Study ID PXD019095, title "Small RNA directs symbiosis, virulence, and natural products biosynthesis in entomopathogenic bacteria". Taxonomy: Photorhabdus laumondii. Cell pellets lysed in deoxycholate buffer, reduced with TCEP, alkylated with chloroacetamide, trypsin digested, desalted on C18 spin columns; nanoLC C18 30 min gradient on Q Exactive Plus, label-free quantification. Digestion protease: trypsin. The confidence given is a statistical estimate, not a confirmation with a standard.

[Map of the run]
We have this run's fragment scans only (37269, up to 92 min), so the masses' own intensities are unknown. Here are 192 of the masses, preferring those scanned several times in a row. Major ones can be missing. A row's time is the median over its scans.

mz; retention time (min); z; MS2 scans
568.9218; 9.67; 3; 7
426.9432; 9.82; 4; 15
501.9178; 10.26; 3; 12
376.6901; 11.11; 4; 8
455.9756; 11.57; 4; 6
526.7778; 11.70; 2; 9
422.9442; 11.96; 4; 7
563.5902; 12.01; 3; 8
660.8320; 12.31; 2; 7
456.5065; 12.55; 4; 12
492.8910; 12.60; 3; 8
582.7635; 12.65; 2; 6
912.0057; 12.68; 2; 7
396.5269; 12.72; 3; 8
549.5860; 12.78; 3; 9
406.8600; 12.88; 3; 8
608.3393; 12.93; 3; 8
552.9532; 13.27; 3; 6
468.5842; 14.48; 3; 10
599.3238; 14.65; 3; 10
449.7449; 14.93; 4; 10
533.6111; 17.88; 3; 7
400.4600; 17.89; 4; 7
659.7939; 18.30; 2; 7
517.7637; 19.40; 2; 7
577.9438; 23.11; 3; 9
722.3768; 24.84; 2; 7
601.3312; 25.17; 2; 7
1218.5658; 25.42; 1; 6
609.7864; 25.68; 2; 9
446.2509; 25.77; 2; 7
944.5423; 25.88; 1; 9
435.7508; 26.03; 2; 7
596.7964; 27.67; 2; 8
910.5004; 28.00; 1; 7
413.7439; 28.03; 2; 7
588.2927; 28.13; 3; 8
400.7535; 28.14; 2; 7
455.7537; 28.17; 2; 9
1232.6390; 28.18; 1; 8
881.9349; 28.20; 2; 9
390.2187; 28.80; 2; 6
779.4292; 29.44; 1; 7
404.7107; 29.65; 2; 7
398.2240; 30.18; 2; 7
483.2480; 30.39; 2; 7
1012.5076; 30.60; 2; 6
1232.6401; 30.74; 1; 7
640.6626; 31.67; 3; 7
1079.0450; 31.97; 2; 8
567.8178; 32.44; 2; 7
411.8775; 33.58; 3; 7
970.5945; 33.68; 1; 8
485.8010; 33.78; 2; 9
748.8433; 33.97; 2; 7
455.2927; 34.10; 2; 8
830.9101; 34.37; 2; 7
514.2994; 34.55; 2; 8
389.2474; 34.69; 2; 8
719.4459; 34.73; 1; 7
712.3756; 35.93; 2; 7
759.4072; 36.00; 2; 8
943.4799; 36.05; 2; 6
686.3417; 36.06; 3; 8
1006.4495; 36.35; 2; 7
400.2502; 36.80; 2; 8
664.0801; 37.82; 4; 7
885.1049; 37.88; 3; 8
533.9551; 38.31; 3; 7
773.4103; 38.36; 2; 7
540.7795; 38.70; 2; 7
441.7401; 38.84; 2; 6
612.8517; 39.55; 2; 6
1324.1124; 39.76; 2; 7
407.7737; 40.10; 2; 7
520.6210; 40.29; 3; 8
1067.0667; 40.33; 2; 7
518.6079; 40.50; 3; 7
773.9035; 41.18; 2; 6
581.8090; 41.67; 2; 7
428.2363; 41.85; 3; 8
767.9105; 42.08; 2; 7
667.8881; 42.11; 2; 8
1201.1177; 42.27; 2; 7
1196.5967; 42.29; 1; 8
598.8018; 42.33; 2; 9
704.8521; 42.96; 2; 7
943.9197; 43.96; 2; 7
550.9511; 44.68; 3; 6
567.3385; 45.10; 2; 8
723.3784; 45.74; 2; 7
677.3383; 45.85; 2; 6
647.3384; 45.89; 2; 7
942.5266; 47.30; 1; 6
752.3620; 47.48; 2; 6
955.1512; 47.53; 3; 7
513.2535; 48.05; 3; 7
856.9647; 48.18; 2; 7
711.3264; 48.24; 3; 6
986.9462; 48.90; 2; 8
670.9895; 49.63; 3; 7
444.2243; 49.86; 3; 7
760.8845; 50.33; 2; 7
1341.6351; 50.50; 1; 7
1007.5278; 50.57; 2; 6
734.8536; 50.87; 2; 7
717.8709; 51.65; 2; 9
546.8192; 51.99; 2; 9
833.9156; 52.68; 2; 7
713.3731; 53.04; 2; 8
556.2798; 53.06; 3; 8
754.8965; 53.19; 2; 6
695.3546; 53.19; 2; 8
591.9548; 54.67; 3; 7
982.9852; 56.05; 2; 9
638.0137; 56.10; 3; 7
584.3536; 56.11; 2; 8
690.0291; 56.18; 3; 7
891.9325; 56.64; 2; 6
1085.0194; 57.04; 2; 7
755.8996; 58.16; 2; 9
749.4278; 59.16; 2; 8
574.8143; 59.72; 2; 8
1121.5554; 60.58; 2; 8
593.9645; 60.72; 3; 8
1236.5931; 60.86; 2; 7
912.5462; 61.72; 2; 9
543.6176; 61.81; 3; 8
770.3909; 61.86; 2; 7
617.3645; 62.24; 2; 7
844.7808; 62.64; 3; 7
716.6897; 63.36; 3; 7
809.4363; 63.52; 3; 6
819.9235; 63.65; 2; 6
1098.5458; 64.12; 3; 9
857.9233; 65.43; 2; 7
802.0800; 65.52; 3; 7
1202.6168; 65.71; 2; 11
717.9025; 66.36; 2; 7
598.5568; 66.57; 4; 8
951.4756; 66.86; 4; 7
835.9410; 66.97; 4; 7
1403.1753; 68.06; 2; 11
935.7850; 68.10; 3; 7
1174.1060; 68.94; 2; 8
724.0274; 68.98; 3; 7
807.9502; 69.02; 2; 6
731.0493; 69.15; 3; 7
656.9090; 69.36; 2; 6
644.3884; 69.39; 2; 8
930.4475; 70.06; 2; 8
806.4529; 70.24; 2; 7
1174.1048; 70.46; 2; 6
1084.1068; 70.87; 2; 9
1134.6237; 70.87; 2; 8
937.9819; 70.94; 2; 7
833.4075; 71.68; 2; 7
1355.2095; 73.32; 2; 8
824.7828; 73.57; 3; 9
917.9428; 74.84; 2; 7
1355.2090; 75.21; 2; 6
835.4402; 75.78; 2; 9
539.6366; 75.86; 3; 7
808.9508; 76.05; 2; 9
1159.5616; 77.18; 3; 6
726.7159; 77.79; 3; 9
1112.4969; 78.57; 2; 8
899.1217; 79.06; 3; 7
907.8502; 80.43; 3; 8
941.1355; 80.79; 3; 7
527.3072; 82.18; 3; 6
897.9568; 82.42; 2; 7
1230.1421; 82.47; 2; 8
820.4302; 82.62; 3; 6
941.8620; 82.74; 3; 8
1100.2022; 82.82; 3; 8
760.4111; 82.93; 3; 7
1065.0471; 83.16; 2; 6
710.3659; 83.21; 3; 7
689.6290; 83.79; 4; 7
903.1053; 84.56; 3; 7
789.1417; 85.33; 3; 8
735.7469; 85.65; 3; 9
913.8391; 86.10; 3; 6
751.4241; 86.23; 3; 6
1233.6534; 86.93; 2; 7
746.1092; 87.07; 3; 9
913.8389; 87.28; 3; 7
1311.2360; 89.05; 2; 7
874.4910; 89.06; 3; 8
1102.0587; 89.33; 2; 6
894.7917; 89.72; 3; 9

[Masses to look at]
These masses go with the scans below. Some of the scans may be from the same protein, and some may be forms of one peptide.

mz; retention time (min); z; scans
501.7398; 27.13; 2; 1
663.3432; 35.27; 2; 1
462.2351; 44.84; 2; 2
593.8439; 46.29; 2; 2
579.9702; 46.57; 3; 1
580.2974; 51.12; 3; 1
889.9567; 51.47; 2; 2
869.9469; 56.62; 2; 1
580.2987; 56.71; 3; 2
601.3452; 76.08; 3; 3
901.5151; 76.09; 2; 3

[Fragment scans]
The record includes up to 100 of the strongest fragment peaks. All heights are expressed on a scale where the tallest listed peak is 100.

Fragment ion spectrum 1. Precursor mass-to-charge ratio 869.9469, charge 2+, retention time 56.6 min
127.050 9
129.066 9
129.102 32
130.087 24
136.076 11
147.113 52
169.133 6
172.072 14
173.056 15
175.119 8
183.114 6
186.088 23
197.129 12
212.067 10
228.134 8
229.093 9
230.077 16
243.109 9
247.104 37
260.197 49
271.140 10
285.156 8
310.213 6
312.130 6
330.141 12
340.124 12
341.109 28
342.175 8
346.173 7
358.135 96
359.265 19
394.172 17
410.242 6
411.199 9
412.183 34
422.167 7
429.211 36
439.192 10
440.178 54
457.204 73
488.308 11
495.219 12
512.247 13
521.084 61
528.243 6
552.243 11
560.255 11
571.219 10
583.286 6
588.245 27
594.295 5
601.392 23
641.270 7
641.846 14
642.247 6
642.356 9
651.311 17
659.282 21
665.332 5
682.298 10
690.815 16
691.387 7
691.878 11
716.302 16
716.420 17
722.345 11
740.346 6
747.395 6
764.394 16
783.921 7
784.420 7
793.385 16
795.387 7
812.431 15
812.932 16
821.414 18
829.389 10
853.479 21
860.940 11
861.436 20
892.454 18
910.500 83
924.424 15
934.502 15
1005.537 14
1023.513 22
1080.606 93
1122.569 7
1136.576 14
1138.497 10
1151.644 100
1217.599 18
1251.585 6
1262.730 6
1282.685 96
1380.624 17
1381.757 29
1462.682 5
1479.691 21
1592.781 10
Fragment ions:
mz,ion
129.066,internal AG
129.102,y1-H2O
130.087,y1-NH3
147.113,y1
173.056,b2
186.088,internal GQ
212.067,b3-H2O
228.134,internal QV
230.077,b3
243.109,internal GGQ
260.197,y2
285.156,internal GQV
330.141,a4
340.124,b4-H2O
341.109,b4-NH3
342.175,internal GGQV
358.135,b4
359.265,y3
429.211,a5
439.192,b5-H2O
440.178,b5-NH3
457.204,b5
488.308,y4
495.219,internal HDLE
560.255,a6
571.219,b6-NH3
588.245,b6
601.392,y5
641.270,b7-H2O
641.846,y12(2+)
642.356,y12(2+) iso1
659.282,b7
682.298,b14-NH3(2+)
690.815,b14(2+)
716.302,b8
716.420,y6
740.346,b15(2+)
783.921,y15(2+)
784.420,y15(2+) iso1
812.431,y16(2+)
812.932,y16(2+) iso1
829.389,b9
853.479,y7
860.940,p-H2O(2+)
861.436,p-NH3(2+)
910.500,y8
1080.606,y10
1138.497,b12
1151.644,y11
1251.585,b13
1282.685,y12
1380.624,b14
1381.757,y13
1479.691,b15
1592.781,b16
Possible sequences:
1. N(deam)GGQVMAGIGHDLEVIK, 0.90

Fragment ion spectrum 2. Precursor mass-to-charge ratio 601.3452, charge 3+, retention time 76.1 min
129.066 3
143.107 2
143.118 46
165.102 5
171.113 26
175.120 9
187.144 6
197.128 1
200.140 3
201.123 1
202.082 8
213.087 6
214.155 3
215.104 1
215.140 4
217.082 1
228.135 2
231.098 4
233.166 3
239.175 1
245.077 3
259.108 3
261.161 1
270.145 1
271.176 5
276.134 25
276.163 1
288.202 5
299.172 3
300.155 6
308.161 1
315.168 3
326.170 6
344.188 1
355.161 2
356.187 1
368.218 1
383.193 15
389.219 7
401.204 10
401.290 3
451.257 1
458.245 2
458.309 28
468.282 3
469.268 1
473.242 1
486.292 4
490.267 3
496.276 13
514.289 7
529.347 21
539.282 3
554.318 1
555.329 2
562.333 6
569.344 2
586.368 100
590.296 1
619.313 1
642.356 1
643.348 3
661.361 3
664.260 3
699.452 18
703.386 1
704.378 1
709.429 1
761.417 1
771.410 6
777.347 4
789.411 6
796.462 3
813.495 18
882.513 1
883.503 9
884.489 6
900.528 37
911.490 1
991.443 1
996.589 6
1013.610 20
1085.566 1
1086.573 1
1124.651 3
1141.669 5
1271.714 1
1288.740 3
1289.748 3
Fragment ions:
mz,ion
129.066,internal GA
143.118,a2
171.113,b2
175.120,y1
187.144,internal TI-CO
197.128,internal TI-H2O
200.140,internal NL-CO
201.123,internal IS
202.082,internal SN
213.087,internal ET-H2O
215.140,internal TI
228.135,internal NL
231.098,internal ET
233.166,internal IF-CO
261.161,internal IF
271.176,y2-NH3
276.134,internal FQ
288.202,y2
299.172,internal LGAG
300.155,b3
315.168,internal ISN
326.170,internal LET-H2O
344.188,internal LET
383.193,b4-H2O
389.219,internal IFQ
401.204,b4
401.290,y3
458.309,y4
486.292,a5
490.267,internal TIFQ
496.276,b5-H2O
514.289,b5
529.347,y5
562.333,y11-H2O(2+)
569.344,y6-NH3
586.368,y6
643.348,b6-H2O
661.361,b6
699.452,y7
761.417,a7
771.410,b7-H2O
789.411,b7
796.462,y8-NH3
813.495,y8
882.513,y9-H2O
883.503,y9-NH3
884.489,b8-H2O
900.528,y9
996.589,y10-NH3
1013.610,y10
1085.566,b10-H2O
1086.573,b10-H2O iso1
1124.651,y11-NH3
1141.669,y11
1271.714,y12-NH3
1288.740,y12
1289.748,y12 iso1
Possible sequences:
1. GLETIFQISNLGAGIIR, 0.99

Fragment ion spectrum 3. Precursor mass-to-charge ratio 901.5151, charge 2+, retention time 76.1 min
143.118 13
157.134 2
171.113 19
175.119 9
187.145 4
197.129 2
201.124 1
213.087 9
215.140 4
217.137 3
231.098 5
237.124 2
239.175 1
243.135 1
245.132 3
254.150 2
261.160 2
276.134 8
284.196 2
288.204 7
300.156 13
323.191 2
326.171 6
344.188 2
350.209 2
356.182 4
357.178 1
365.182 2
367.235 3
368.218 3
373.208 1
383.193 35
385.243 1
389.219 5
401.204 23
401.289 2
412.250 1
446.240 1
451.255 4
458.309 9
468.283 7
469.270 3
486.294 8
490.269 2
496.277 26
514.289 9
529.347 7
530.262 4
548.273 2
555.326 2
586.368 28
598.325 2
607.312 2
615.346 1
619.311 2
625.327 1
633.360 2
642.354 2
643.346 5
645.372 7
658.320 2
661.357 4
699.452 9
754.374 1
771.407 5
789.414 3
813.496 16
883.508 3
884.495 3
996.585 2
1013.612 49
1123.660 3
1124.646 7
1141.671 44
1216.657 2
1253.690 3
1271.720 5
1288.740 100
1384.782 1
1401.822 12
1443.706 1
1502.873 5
Same neutral mass as scan 2, at another charge and at about the same time. The peaks in common include that scan's y4, y5, y6, y7, y8, y10, y11 and y12.
Fragment ions:
mz,ion
143.118,a2
171.113,b2
175.119,y1
187.145,internal TI-CO
197.129,internal TI-H2O
201.124,internal IS
213.087,internal ET-H2O
215.140,internal TI
231.098,internal ET
243.135,internal LE
261.160,internal IF
276.134,internal FQ
284.196,internal GII
288.204,y2
300.156,b3
326.171,internal LET-H2O
344.188,internal LET
373.208,a4
383.193,b4-H2O
389.219,internal IFQ
401.204,b4
401.289,y3
458.309,y4
486.294,a5
490.269,internal TIFQ
496.277,b5-H2O
514.289,b5
529.347,y5
586.368,y6
633.360,a6
643.346,b6-H2O
661.357,b6
699.452,y7
771.407,b7-H2O
789.414,b7
813.496,y8
883.508,y9-NH3
884.495,b8-H2O
996.585,y10-NH3
1013.612,y10
1123.660,y11-H2O
1124.646,y11-NH3
1141.671,y11
1216.657,b11
1271.720,y12-NH3
1288.740,y12
1401.822,y13
1502.873,y14
Possible sequences:
1. GLETIFQISNLGAGIIR, 0.99

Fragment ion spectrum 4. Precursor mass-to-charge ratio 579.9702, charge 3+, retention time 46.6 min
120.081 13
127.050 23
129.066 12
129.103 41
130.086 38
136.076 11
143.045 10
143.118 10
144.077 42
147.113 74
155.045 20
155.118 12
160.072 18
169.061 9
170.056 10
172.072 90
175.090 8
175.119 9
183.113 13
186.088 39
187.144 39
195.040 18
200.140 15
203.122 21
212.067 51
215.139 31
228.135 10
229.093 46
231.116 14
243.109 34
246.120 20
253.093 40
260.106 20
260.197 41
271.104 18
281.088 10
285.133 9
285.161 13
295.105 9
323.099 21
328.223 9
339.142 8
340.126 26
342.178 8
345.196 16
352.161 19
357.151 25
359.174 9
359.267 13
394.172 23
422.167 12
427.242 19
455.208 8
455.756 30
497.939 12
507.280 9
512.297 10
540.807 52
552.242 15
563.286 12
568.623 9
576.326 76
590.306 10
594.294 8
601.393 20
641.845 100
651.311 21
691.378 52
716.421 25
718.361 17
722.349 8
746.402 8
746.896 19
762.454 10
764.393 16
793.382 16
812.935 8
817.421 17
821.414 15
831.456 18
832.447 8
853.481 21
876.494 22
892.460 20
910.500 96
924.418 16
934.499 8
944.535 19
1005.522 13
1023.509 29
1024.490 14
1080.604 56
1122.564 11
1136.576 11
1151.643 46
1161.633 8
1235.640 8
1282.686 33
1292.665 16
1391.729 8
Against scan 1, this peptide measures about 0.99 Da lighter. The peaks in common include that scan's y5, y6, y7, y8, y10, y11, y12 and y12(2+). Shifted by that mass: that scan's b2 to 172.072, b3 to 229.093, b4 to 357.151.
Fragment ions:
mz,ion
129.066,internal AG
129.103,y1-H2O
130.086,y1-NH3
144.077,a2
147.113,y1
155.045,b2-NH3
172.072,b2
186.088,internal GQ
200.140,internal QV-CO
203.122,internal VM-CO
212.067,b3-NH3
228.135,internal QV
229.093,b3
231.116,internal VM
243.109,internal GGQ
253.093,internal HD
260.106,internal MAG
260.197,y2
285.161,internal GQV
339.142,b4-H2O
340.126,b4-NH3
342.178,internal GGQV
357.151,b4
359.174,internal QVM
359.267,y3
427.242,y7(2+)
455.756,y8(2+)
512.297,y9(2+)
540.807,y10(2+)
576.326,y11(2+)
601.393,y5
641.845,y12(2+)
691.378,y13(2+)
716.421,y6
746.402,y14-H2O(2+)
746.896,y14-NH3(2+)
853.481,y7
910.500,y8
1080.604,y10
1151.643,y11
1282.686,y12
Possible sequences:
1. NGGQVMAGIGHDLEVIK, 0.99

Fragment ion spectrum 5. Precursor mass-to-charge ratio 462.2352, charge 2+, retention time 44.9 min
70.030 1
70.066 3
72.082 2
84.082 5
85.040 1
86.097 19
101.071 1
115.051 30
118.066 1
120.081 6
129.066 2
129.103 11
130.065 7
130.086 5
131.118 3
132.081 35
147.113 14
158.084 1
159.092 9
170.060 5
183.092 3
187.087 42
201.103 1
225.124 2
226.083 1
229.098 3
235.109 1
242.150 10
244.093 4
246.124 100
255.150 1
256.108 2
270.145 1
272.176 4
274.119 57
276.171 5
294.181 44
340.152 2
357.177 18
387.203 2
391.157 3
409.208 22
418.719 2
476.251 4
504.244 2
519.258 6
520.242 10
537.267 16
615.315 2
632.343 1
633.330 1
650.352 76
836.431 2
Fragment ions:
mz,ion
84.082,imm(K-NH3)
86.097,imm(L/I)
101.071,imm(Q)
120.081,imm(F)
129.103,y1-H2O
130.086,y1-NH3
147.113,y1
159.092,imm(W)
242.150,internal LQ
244.093,internal QD
246.124,a2
256.108,b2-H2O
274.119,b2
276.171,y2-H2O
294.181,y2
357.177,internal LQD
387.203,b3
391.157,internal QDF
409.208,y3
418.719,y6(2+)
504.244,internal LQDF
519.258,y4-H2O
520.242,y4-NH3
537.267,y4
632.343,y5-H2O
633.330,y5-NH3
650.352,y5
836.431,y6
Possible sequences:
1. SWLQDFK, 0.99

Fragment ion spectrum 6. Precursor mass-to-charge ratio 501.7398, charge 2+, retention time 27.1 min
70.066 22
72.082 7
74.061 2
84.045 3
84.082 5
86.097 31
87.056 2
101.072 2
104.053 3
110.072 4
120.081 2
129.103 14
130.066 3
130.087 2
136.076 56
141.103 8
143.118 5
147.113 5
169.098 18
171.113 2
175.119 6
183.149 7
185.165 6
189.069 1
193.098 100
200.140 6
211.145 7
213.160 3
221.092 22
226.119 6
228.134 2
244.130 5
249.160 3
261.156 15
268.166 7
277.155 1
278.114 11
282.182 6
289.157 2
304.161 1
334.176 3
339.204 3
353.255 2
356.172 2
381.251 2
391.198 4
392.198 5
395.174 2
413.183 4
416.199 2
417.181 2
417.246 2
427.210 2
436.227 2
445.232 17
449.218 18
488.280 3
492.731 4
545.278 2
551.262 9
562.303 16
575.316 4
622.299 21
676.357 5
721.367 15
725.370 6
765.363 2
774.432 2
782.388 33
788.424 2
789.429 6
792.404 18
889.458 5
Fragment ions:
mz,ion
84.082,imm(K-NH3)
86.097,imm(L/I)
87.056,imm(N)
104.053,imm(M)
129.103,y1-H2O
130.087,y1-NH3
136.076,imm(Y)
143.118,internal LG-CO
147.113,y1
171.113,internal LG
189.069,internal GM
193.098,a2
221.092,b2
244.130,y2-NH3
249.160,internal YL-CO
261.156,y2
277.155,internal YL
278.114,b3
334.176,internal GYL
391.198,internal GYLG
392.198,y3
416.199,internal LGMN
449.218,y4
492.731,p-H2O(2+)
545.278,y5-NH3
562.303,y5
725.370,y6
765.363,y7-NH3
782.388,y7
Possible sequences:
1. GYGYLGMNK, 0.99
Probably co-isolated: LPAVATSMGR (2+), giving y1 175.119, b2 211.145, b3 282.182, b4 381.251, y5 551.262, y6 622.299, y7 721.367, y8 792.404, y9 889.458

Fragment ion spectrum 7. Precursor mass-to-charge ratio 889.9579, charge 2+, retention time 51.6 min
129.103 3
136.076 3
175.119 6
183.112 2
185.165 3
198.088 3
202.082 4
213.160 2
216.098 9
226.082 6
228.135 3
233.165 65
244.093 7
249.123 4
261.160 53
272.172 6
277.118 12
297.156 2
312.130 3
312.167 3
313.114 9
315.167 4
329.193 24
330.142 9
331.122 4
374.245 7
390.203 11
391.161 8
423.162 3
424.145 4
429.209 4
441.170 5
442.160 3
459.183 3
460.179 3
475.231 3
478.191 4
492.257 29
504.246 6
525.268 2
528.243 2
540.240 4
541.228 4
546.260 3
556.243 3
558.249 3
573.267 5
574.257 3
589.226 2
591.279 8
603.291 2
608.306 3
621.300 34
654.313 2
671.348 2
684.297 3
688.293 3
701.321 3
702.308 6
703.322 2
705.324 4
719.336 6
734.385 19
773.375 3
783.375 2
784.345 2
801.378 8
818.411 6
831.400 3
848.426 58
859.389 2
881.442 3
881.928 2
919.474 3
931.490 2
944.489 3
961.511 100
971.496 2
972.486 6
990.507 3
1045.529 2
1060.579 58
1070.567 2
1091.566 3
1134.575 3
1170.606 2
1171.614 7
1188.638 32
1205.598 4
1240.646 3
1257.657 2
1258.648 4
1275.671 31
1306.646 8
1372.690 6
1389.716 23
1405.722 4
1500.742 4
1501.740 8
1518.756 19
Fragment ions:
mz,ion
136.076,imm(Y)
175.119,y1
185.165,internal VL-CO
198.088,internal SQ-H2O
202.082,internal NS
213.160,internal VL
216.098,internal SQ
226.082,internal EN-H2O
228.135,internal QV
233.165,a2
244.093,internal EN
249.123,internal FE-CO
261.160,b2
272.172,y2
277.118,internal FE
297.156,internal SQV-H2O
312.130,internal NSQ-H2O
312.167,y3-NH3
313.114,internal ENS-H2O
315.167,internal SQV
329.193,y3
330.142,internal NSQ
331.122,internal ENS
390.203,b3
391.161,internal FEN
429.209,internal NSQV
459.183,internal ENSQ
475.231,y4-NH3
478.191,internal FENS
492.257,y4
504.246,b4
573.267,b5-H2O
574.257,b5-NH3
591.279,b5
603.291,y5-H2O
621.300,y5
701.321,b6-H2O
702.308,b6-NH3
703.322,b6-NH3 iso1
719.336,b6
734.385,y6
801.378,b7-NH3
818.411,b7
831.400,y7-NH3
848.426,y7
881.442,p-NH3(2+)
931.490,b8
944.489,y8-NH3
961.511,y8
1045.529,b9
1060.579,y9
1171.614,y10-NH3
1188.638,y10
1257.657,y11-H2O
1258.648,y11-NH3
1275.671,y11
1372.690,y12-NH3
1389.716,y12
1500.742,y13-H2O
1501.740,y13-NH3
1518.756,y13
Possible sequences:
1. LFENSQVLNIEYGPR, 0.99

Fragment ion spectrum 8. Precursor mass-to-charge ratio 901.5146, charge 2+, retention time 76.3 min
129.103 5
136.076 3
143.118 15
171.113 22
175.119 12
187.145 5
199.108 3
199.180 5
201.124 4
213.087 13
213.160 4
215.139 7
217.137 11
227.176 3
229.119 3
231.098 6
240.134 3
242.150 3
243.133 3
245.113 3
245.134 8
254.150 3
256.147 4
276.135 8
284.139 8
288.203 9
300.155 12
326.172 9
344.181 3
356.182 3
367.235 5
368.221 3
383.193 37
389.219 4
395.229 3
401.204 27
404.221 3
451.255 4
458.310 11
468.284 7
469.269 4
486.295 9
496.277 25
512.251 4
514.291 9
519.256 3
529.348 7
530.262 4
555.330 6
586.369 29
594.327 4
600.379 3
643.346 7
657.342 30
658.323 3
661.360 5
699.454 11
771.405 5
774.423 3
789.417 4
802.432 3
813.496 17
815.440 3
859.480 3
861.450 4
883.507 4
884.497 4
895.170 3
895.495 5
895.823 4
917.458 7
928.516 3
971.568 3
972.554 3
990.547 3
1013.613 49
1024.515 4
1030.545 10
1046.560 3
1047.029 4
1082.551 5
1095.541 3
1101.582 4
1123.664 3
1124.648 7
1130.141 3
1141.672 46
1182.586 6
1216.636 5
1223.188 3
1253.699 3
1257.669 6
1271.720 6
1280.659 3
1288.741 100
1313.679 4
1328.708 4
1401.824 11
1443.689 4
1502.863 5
The same neutral mass as scan 2, at another charge and at about the same time. The peaks in common include scan 2's y4, y5, y6, y7, y8, y10, y11 and y12.
Fragment ions:
mz,ion
143.118,a2
171.113,b2
175.119,y1
187.145,internal TI-CO
199.180,internal II-CO
201.124,internal IS
213.087,internal ET-H2O
215.139,internal TI
227.176,internal II
231.098,internal ET
242.150,internal QI
243.133,internal LE
276.135,internal FQ
288.203,y2
300.155,b3
326.172,internal LET-H2O
344.181,internal LET
383.193,b4-H2O
389.219,internal IFQ
401.204,b4
458.310,y4
486.295,a5
496.277,b5-H2O
514.291,b5
529.348,y5
586.369,y6
643.346,b6-H2O
661.360,b6
699.454,y7
771.405,b7-H2O
789.417,b7
813.496,y8
883.507,y9-NH3
884.497,b8-H2O
1013.613,y10
1123.664,y11-H2O
1124.648,y11-NH3
1141.672,y11
1271.720,y12-NH3
1288.741,y12
1401.824,y13
1502.863,y14
Possible sequences:
1. GLETIFQISNLGAGIIR, 0.99

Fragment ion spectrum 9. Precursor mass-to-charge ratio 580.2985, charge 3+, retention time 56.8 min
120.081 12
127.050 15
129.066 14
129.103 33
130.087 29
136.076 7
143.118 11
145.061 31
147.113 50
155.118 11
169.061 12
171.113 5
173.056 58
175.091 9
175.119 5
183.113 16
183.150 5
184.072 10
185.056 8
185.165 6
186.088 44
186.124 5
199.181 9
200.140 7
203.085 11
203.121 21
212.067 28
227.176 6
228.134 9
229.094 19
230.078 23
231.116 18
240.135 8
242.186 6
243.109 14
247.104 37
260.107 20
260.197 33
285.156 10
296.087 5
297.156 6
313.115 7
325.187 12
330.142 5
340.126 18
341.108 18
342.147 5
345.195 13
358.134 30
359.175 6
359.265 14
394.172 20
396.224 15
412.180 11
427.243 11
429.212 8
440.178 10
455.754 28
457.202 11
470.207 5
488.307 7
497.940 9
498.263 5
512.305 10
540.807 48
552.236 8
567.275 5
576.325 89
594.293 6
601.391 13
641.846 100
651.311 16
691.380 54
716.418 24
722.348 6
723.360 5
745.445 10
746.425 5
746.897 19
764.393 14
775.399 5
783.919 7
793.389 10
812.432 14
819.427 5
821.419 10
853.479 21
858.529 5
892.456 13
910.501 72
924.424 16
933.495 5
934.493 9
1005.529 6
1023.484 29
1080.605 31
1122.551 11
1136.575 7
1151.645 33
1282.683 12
The same neutral mass as scan 1, at another charge and at about the same time. The peaks in common include that scan's y7, y8, y10, y11, y12, y12(2+), y15(2+) and y16(2+).
Fragment ions:
mz,ion
129.066,internal AG
129.103,y1-H2O
130.087,y1-NH3
143.118,internal GI-CO
145.061,a2
147.113,y1
171.113,internal GI
173.056,b2
175.091,internal MA-CO
186.088,internal GQ
200.140,internal QV-CO
203.085,internal MA
203.121,internal VM-CO
212.067,b3-H2O
228.134,internal QV
230.078,b3
231.116,internal VM
242.186,y2-H2O
243.109,internal GGQ
260.107,internal MAG
260.197,y2
285.156,internal GQV
330.142,a4
340.126,b4-H2O
341.108,b4-NH3
358.134,b4
359.175,internal QVM
359.265,y3
427.243,y7(2+)
429.212,a5
440.178,b5-NH3
455.754,y8(2+)
457.202,b5
488.307,y4
540.807,y10(2+)
576.325,y11(2+)
601.391,y5
641.846,y12(2+)
691.380,y13(2+)
716.418,y6
746.897,y14-NH3(2+)
783.919,y15(2+)
812.432,y16(2+)
853.479,y7
910.501,y8
1080.605,y10
1151.645,y11
1282.683,y12
Possible sequences:
1. N(deam)GGQVMAGIGHDLEVIK, 0.98

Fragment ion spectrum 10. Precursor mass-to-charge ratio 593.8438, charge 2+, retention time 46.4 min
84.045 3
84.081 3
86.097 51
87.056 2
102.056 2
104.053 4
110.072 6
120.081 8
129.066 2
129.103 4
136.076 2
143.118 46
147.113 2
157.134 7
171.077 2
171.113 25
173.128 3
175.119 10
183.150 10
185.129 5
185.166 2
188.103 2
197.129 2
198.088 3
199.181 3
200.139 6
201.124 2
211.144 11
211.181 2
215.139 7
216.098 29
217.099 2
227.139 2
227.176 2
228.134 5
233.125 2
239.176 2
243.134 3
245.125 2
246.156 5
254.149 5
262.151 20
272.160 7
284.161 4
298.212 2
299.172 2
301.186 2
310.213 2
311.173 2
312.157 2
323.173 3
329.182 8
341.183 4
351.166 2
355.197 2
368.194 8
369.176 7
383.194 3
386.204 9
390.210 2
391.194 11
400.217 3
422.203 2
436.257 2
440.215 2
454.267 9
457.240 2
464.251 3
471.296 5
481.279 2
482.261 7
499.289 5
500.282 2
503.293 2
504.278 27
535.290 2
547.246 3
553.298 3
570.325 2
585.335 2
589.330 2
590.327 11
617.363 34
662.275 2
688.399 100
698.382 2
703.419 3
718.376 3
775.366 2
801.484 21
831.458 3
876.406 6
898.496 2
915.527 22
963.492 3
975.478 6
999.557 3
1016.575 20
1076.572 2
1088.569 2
Fragment ions:
mz,ion
84.045,imm(E-H2O)
86.097,imm(L/I)
87.056,imm(N)
102.056,imm(E)
143.118,a2
171.113,b2
175.119,y1
188.103,internal TN-CO
197.129,internal IT-H2O
198.088,internal TN-H2O
199.181,internal IL-CO
200.139,internal NI-CO
215.139,internal IT
216.098,internal TN
217.099,internal TN iso1
227.176,internal IL
228.134,internal NI
243.134,internal LE
245.125,y2-NH3
254.149,b3-H2O
262.151,y2
272.160,b3
299.172,internal NIA
311.173,internal ITN-H2O
329.182,internal ITN
368.194,b4-H2O
369.176,b4-NH3
386.204,b4
391.194,y3
400.217,internal TNIA
471.296,a5
481.279,b5-H2O
482.261,b5-NH3
499.289,b5
500.282,y9-NH3(2+)
504.278,y4
553.298,b6-NH3
570.325,b6
585.335,p-NH3(2+)
617.363,y5
688.399,y6
801.484,y7
898.496,y8-NH3
915.527,y8
999.557,y9-NH3
1016.575,y9
Possible sequences:
1. GITNIAILESR, 0.99
Probably co-isolated: AIILDHDANIISISQR (3+), giving b2 185.129, b3 298.212, y3 390.210, y4 503.293, y5 590.327, y6 703.419, b9 963.492, b10 1076.572

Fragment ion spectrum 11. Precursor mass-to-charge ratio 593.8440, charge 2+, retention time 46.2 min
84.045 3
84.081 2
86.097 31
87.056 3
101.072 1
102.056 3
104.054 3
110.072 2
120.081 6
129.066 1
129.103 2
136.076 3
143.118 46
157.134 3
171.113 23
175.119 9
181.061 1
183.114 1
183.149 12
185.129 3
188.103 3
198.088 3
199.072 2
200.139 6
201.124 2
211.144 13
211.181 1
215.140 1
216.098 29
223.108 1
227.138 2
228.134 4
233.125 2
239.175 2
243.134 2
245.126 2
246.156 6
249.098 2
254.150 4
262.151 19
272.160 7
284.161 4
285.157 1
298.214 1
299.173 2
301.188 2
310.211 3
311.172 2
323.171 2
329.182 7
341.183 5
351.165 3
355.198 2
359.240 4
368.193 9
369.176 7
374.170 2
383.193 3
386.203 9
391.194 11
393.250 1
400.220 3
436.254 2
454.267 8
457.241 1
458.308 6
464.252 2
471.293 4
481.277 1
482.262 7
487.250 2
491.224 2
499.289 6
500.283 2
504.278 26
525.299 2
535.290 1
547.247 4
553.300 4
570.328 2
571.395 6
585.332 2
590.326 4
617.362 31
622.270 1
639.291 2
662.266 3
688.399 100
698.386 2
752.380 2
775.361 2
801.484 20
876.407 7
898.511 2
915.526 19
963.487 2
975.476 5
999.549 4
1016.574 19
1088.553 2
Same precursor as scan 10 and at about the same time. Recurring here: that scan's y2, y3, y4, y5, y6, y7, y8 and y9.
Fragment ions:
mz,ion
84.045,imm(E-H2O)
86.097,imm(L/I)
87.056,imm(N)
102.056,imm(E)
143.118,a2
157.134,internal IA-CO
171.113,b2
175.119,y1
185.129,internal IA
188.103,internal TN-CO
198.088,internal TN-H2O
200.139,internal NI-CO
215.140,internal IT
216.098,internal TN
228.134,internal NI
243.134,internal LE
245.126,y2-NH3
254.150,b3-H2O
262.151,y2
272.160,b3
298.214,internal IAI
299.173,internal NIA
311.172,internal ITN-H2O
329.182,internal ITN
368.193,b4-H2O
369.176,b4-NH3
374.170,y3-NH3
386.203,b4
391.194,y3
400.220,internal TNIA
471.293,a5
481.277,b5-H2O
482.262,b5-NH3
487.250,y4-NH3
499.289,b5
500.283,b5 iso1
504.278,y4
553.300,b6-NH3
570.328,b6
585.332,p-NH3(2+)
617.362,y5
688.399,y6
801.484,y7
915.526,y8
999.549,y9-NH3
1016.574,y9
Possible sequences:
1. GITNIAILESR, 0.99
Probably co-isolated: QHLEMLESNQLVALR (3+), giving y3 359.240, y4 458.308, y5 571.395, b5 639.291, b6 752.380

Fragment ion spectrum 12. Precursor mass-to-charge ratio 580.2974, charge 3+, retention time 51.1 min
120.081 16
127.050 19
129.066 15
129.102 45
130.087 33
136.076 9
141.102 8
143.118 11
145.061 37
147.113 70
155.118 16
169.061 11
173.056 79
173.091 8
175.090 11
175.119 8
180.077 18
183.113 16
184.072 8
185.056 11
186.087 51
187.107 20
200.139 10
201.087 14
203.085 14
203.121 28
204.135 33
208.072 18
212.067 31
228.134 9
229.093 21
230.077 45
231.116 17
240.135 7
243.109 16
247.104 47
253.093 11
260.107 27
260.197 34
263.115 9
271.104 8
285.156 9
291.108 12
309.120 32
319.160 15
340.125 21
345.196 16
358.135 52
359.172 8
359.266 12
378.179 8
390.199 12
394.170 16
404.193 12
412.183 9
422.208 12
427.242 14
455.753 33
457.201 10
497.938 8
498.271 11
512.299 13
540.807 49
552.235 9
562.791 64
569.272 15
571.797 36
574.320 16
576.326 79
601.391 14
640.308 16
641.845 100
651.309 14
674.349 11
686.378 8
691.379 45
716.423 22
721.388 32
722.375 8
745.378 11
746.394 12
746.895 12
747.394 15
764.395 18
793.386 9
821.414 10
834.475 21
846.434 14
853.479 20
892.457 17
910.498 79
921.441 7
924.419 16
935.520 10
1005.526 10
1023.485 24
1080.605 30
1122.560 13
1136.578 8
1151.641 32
The same precursor as scan 9, but 6 min earlier. Recurring here: that scan's y8, y8(2+), y10, y10(2+), y11, y11(2+), y12(2+) and y13(2+).
Fragment ions:
mz,ion
129.066,internal AG
129.102,y1-H2O
130.087,y1-NH3
145.061,a2
147.113,y1
173.056,b2
175.090,internal MA-CO
186.087,internal GQ
200.139,internal QV-CO
203.085,internal MA
203.121,internal VM-CO
212.067,b3-H2O
228.134,internal QV
230.077,b3
231.116,internal VM
243.109,internal GGQ
253.093,internal HD
260.107,internal MAG
260.197,y2
285.156,internal GQV
340.125,b4-H2O
358.135,b4
359.172,internal QVM
359.266,y3
427.242,y7(2+)
455.753,y8(2+)
457.201,b5
512.299,y9(2+)
540.807,y10(2+)
576.326,y11(2+)
601.391,y5
641.845,y12(2+)
691.379,y13(2+)
716.423,y6
746.895,y14-NH3(2+)
747.394,y14-NH3(2+) iso1
853.479,y7
910.498,y8
1080.605,y10
1151.641,y11
Possible sequences:
1. N(deam)GGQVMAGIGHDLEVIK, 0.98

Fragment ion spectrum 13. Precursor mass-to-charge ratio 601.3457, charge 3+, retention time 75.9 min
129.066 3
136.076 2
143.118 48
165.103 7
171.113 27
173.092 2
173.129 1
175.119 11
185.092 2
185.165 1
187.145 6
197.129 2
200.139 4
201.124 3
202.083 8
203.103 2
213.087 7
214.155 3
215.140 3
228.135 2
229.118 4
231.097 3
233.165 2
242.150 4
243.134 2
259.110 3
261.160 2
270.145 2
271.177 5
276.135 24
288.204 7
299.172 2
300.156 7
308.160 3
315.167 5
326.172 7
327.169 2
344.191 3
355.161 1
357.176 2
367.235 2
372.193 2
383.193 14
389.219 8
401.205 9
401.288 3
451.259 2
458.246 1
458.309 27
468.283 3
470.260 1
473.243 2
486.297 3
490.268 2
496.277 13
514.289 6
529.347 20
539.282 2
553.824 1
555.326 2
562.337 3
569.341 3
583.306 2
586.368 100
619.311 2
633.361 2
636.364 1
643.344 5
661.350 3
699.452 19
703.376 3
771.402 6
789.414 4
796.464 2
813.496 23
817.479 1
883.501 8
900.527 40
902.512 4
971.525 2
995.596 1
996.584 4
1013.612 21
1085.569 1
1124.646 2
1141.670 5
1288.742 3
Same neutral mass as scan 3, at another charge and at about the same time. The peaks in common include that scan's y4, y5, y6, y7, y8, y10, y11 and y12.
Fragment ions:
mz,ion
129.066,internal GA
143.118,a2
171.113,b2
173.129,internal IS-CO
175.119,y1
187.145,internal TI-CO
197.129,internal TI-H2O
200.139,internal NL-CO
201.124,internal IS
202.083,internal SN
203.103,internal ET-CO
213.087,internal ET-H2O
214.155,internal QI-CO
215.140,internal TI
228.135,internal NL
231.097,internal ET
233.165,internal IF-CO
242.150,internal QI
243.134,internal LE
261.160,internal IF
271.177,y2-NH3
276.135,internal FQ
288.204,y2
299.172,internal LGAG
300.156,b3
315.167,internal ISN
372.193,internal SNLG
383.193,b4-H2O
389.219,internal IFQ
401.205,b4
401.288,y3
458.309,y4
486.297,a5
490.268,internal TIFQ
496.277,b5-H2O
514.289,b5
529.347,y5
562.337,y11-H2O(2+)
569.341,y6-NH3
586.368,y6
633.361,a6
636.364,y12-NH3(2+)
643.344,b6-H2O
661.350,b6
699.452,y7
771.402,b7-H2O
789.414,b7
796.464,y8-NH3
813.496,y8
883.501,y9-NH3
900.527,y9
971.525,b9-H2O
995.596,y10-H2O
996.584,y10-NH3
1013.612,y10
1085.569,b10-H2O
1124.646,y11-NH3
1141.670,y11
1288.742,y12
Possible sequences:
1. GLETIFQISNLGAGIIR, 0.99

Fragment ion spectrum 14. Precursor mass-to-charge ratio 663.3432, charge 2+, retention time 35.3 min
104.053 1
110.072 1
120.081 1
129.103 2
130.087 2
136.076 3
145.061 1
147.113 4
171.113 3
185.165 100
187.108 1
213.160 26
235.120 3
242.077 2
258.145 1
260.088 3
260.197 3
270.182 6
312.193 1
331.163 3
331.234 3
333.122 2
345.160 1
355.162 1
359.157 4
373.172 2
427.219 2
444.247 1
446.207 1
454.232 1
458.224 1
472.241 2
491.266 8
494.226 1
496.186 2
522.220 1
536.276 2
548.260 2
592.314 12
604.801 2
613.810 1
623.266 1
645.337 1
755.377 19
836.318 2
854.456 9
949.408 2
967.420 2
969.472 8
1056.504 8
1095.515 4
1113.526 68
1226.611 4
Fragment ions:
mz,ion
129.103,y1-H2O
130.087,y1-NH3
136.076,imm(Y)
145.061,internal GS
147.113,y1
171.113,internal IG
185.165,a2
213.160,b2
242.077,internal GSD-H2O
258.145,internal IGS
260.088,internal GSD
260.197,y2
270.182,b3
373.172,internal IGSD
444.247,a5
454.232,b5-H2O
472.241,b5
496.186,internal AYTC(cam)
548.260,y10-H2O(2+)
604.801,y11-H2O(2+)
613.810,y11(2+)
949.408,b9-H2O
967.420,b9
969.472,y8
1056.504,y9
1095.515,y10-H2O
1113.526,y10
1226.611,y11
Possible sequences:
1. VIGSDAYTC(cam)VLK, 0.99

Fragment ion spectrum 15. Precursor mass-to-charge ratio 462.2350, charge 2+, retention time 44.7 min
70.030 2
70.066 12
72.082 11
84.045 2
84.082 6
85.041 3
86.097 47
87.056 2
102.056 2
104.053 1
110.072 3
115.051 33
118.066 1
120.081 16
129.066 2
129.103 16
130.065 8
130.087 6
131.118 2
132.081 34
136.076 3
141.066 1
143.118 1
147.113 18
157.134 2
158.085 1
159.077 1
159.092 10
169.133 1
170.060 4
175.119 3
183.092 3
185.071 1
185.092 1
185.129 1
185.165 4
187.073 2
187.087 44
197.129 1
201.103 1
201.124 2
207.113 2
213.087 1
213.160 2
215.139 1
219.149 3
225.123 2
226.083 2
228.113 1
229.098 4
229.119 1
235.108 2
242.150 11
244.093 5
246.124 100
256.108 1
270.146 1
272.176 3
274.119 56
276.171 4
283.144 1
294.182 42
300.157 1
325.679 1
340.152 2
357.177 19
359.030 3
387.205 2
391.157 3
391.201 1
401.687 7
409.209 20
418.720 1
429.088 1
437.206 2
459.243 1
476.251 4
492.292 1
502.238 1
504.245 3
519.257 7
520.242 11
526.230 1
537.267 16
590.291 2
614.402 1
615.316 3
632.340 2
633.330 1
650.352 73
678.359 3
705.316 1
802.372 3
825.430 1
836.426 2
The same precursor as scan 5 and at about the same time. Shared peaks include scan 5's b3, y1, y2, y3, y4, y5, y6 and y6(2+).
Fragment ions:
mz,ion
84.045,imm(Q-NH3)
84.082,imm(K-NH3)
86.097,imm(L/I)
120.081,imm(F)
129.103,y1-H2O
130.087,y1-NH3
147.113,y1
159.092,imm(W)
242.150,internal LQ
244.093,internal QD
246.124,a2
256.108,b2-H2O
274.119,b2
276.171,y2-H2O
294.182,y2
325.679,y5(2+)
357.177,internal LQD
387.205,b3
391.157,internal QDF
391.201,y3-H2O
409.209,y3
418.720,y6(2+)
504.245,internal LQDF
519.257,y4-H2O
520.242,y4-NH3
537.267,y4
632.340,y5-H2O
633.330,y5-NH3
650.352,y5
836.426,y6
Possible sequences:
1. SWLQDFK, 0.99
Probably co-isolated: ADIVIAPDMHFR (3+), giving y1 175.119, b2 187.073, b3 300.157, y3 459.243, y4 590.291, y5 705.316, y6 802.372

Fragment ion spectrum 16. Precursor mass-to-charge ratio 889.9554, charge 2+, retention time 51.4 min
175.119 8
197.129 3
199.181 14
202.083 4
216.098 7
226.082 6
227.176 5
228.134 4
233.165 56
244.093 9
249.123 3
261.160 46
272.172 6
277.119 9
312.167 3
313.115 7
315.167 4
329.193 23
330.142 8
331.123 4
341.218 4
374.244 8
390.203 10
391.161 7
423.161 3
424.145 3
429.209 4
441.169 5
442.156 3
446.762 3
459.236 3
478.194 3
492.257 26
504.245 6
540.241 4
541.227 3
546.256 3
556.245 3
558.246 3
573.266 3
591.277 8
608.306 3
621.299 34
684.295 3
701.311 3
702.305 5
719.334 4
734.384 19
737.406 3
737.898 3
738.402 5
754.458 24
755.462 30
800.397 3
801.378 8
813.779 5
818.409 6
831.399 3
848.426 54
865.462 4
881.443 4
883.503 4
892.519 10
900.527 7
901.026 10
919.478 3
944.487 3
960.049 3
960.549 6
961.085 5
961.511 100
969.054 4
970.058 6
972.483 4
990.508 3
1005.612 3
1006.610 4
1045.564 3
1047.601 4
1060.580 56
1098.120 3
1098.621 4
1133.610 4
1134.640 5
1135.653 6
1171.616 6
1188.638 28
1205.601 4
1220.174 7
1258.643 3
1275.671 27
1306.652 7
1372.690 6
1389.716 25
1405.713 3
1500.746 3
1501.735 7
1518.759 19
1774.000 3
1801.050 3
Same precursor as scan 7 and at about the same time. Recurring here: scan 7's y6, y7, y8, y9, y10, y11, y12 and y13.
Fragment ions:
mz,ion
175.119,y1
202.083,internal NS
216.098,internal SQ
226.082,internal EN-H2O
228.134,internal QV
233.165,a2
244.093,internal EN
249.123,internal FE-CO
261.160,b2
272.172,y2
277.119,internal FE
312.167,y3-NH3
313.115,internal ENS-H2O
315.167,internal SQV
329.193,y3
330.142,internal NSQ
331.123,internal ENS
341.218,internal QVL
390.203,b3
391.161,internal FEN
429.209,internal NSQV
478.194,internal FENS
492.257,y4
504.245,b4
573.266,b5-H2O
591.277,b5
621.299,y5
702.305,b6-NH3
719.334,b6
734.384,y6
800.397,b7-H2O
801.378,b7-NH3
818.409,b7
831.399,y7-NH3
848.426,y7
881.443,p-NH3(2+)
944.487,y8-NH3
961.511,y8
1060.580,y9
1171.616,y10-NH3
1188.638,y10
1258.643,y11-NH3
1275.671,y11
1372.690,y12-NH3
1389.716,y12
1500.746,y13-H2O
1501.735,y13-NH3
1518.759,y13
Possible sequences:
1. LFENSQVLNIEYGPR, 0.99

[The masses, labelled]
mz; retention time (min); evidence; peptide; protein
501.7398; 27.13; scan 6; GYGYLGMNK; FAD-dependent oxidoreductase (A0A6L9JLU4)
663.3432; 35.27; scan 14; VIGSDAYTC(cam)VLK; FAD-dependent oxidoreductase (A0A6L9JLU4)
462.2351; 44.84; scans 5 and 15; SWLQDFK; FAD-dependent oxidoreductase (A0A6L9JLU4)
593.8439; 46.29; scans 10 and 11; GITNIAILESR; FAD-dependent oxidoreductase (A0A6L9JLU4)
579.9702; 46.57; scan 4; NGGQVMAGIGHDLEVIK; FAD-dependent oxidoreductase (A0A6L9JLU4)
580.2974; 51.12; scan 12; N(deam)GGQVMAGIGHDLEVIK; FAD-dependent oxidoreductase (A0A6L9JLU4)
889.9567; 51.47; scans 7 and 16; LFENSQVLNIEYGPR; FAD-dependent oxidoreductase (A0A6L9JLU4)
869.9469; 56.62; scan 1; N(deam)GGQVMAGIGHDLEVIK; FAD-dependent oxidoreductase (A0A6L9JLU4)
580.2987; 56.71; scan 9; N(deam)GGQVMAGIGHDLEVIK; FAD-dependent oxidoreductase (A0A6L9JLU4)
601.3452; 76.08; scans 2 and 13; GLETIFQISNLGAGIIR; FAD-dependent oxidoreductase (A0A6L9JLU4)
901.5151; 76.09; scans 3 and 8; GLETIFQISNLGAGIIR; FAD-dependent oxidoreductase (A0A6L9JLU4)

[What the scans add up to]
- Scans 1, 2, 3, 4, 5, 6, 7, 8, 9, 10, 11, 12, 13, 14, 15 and 16: 7 peptides of FAD-dependent oxidoreductase (GPY51_15600, A0A6L9JLU4). These scans cover residues 52-62, 72-88, 95-111, 126-134, 142-148, 167-178 and 205-219 of its 434 residues.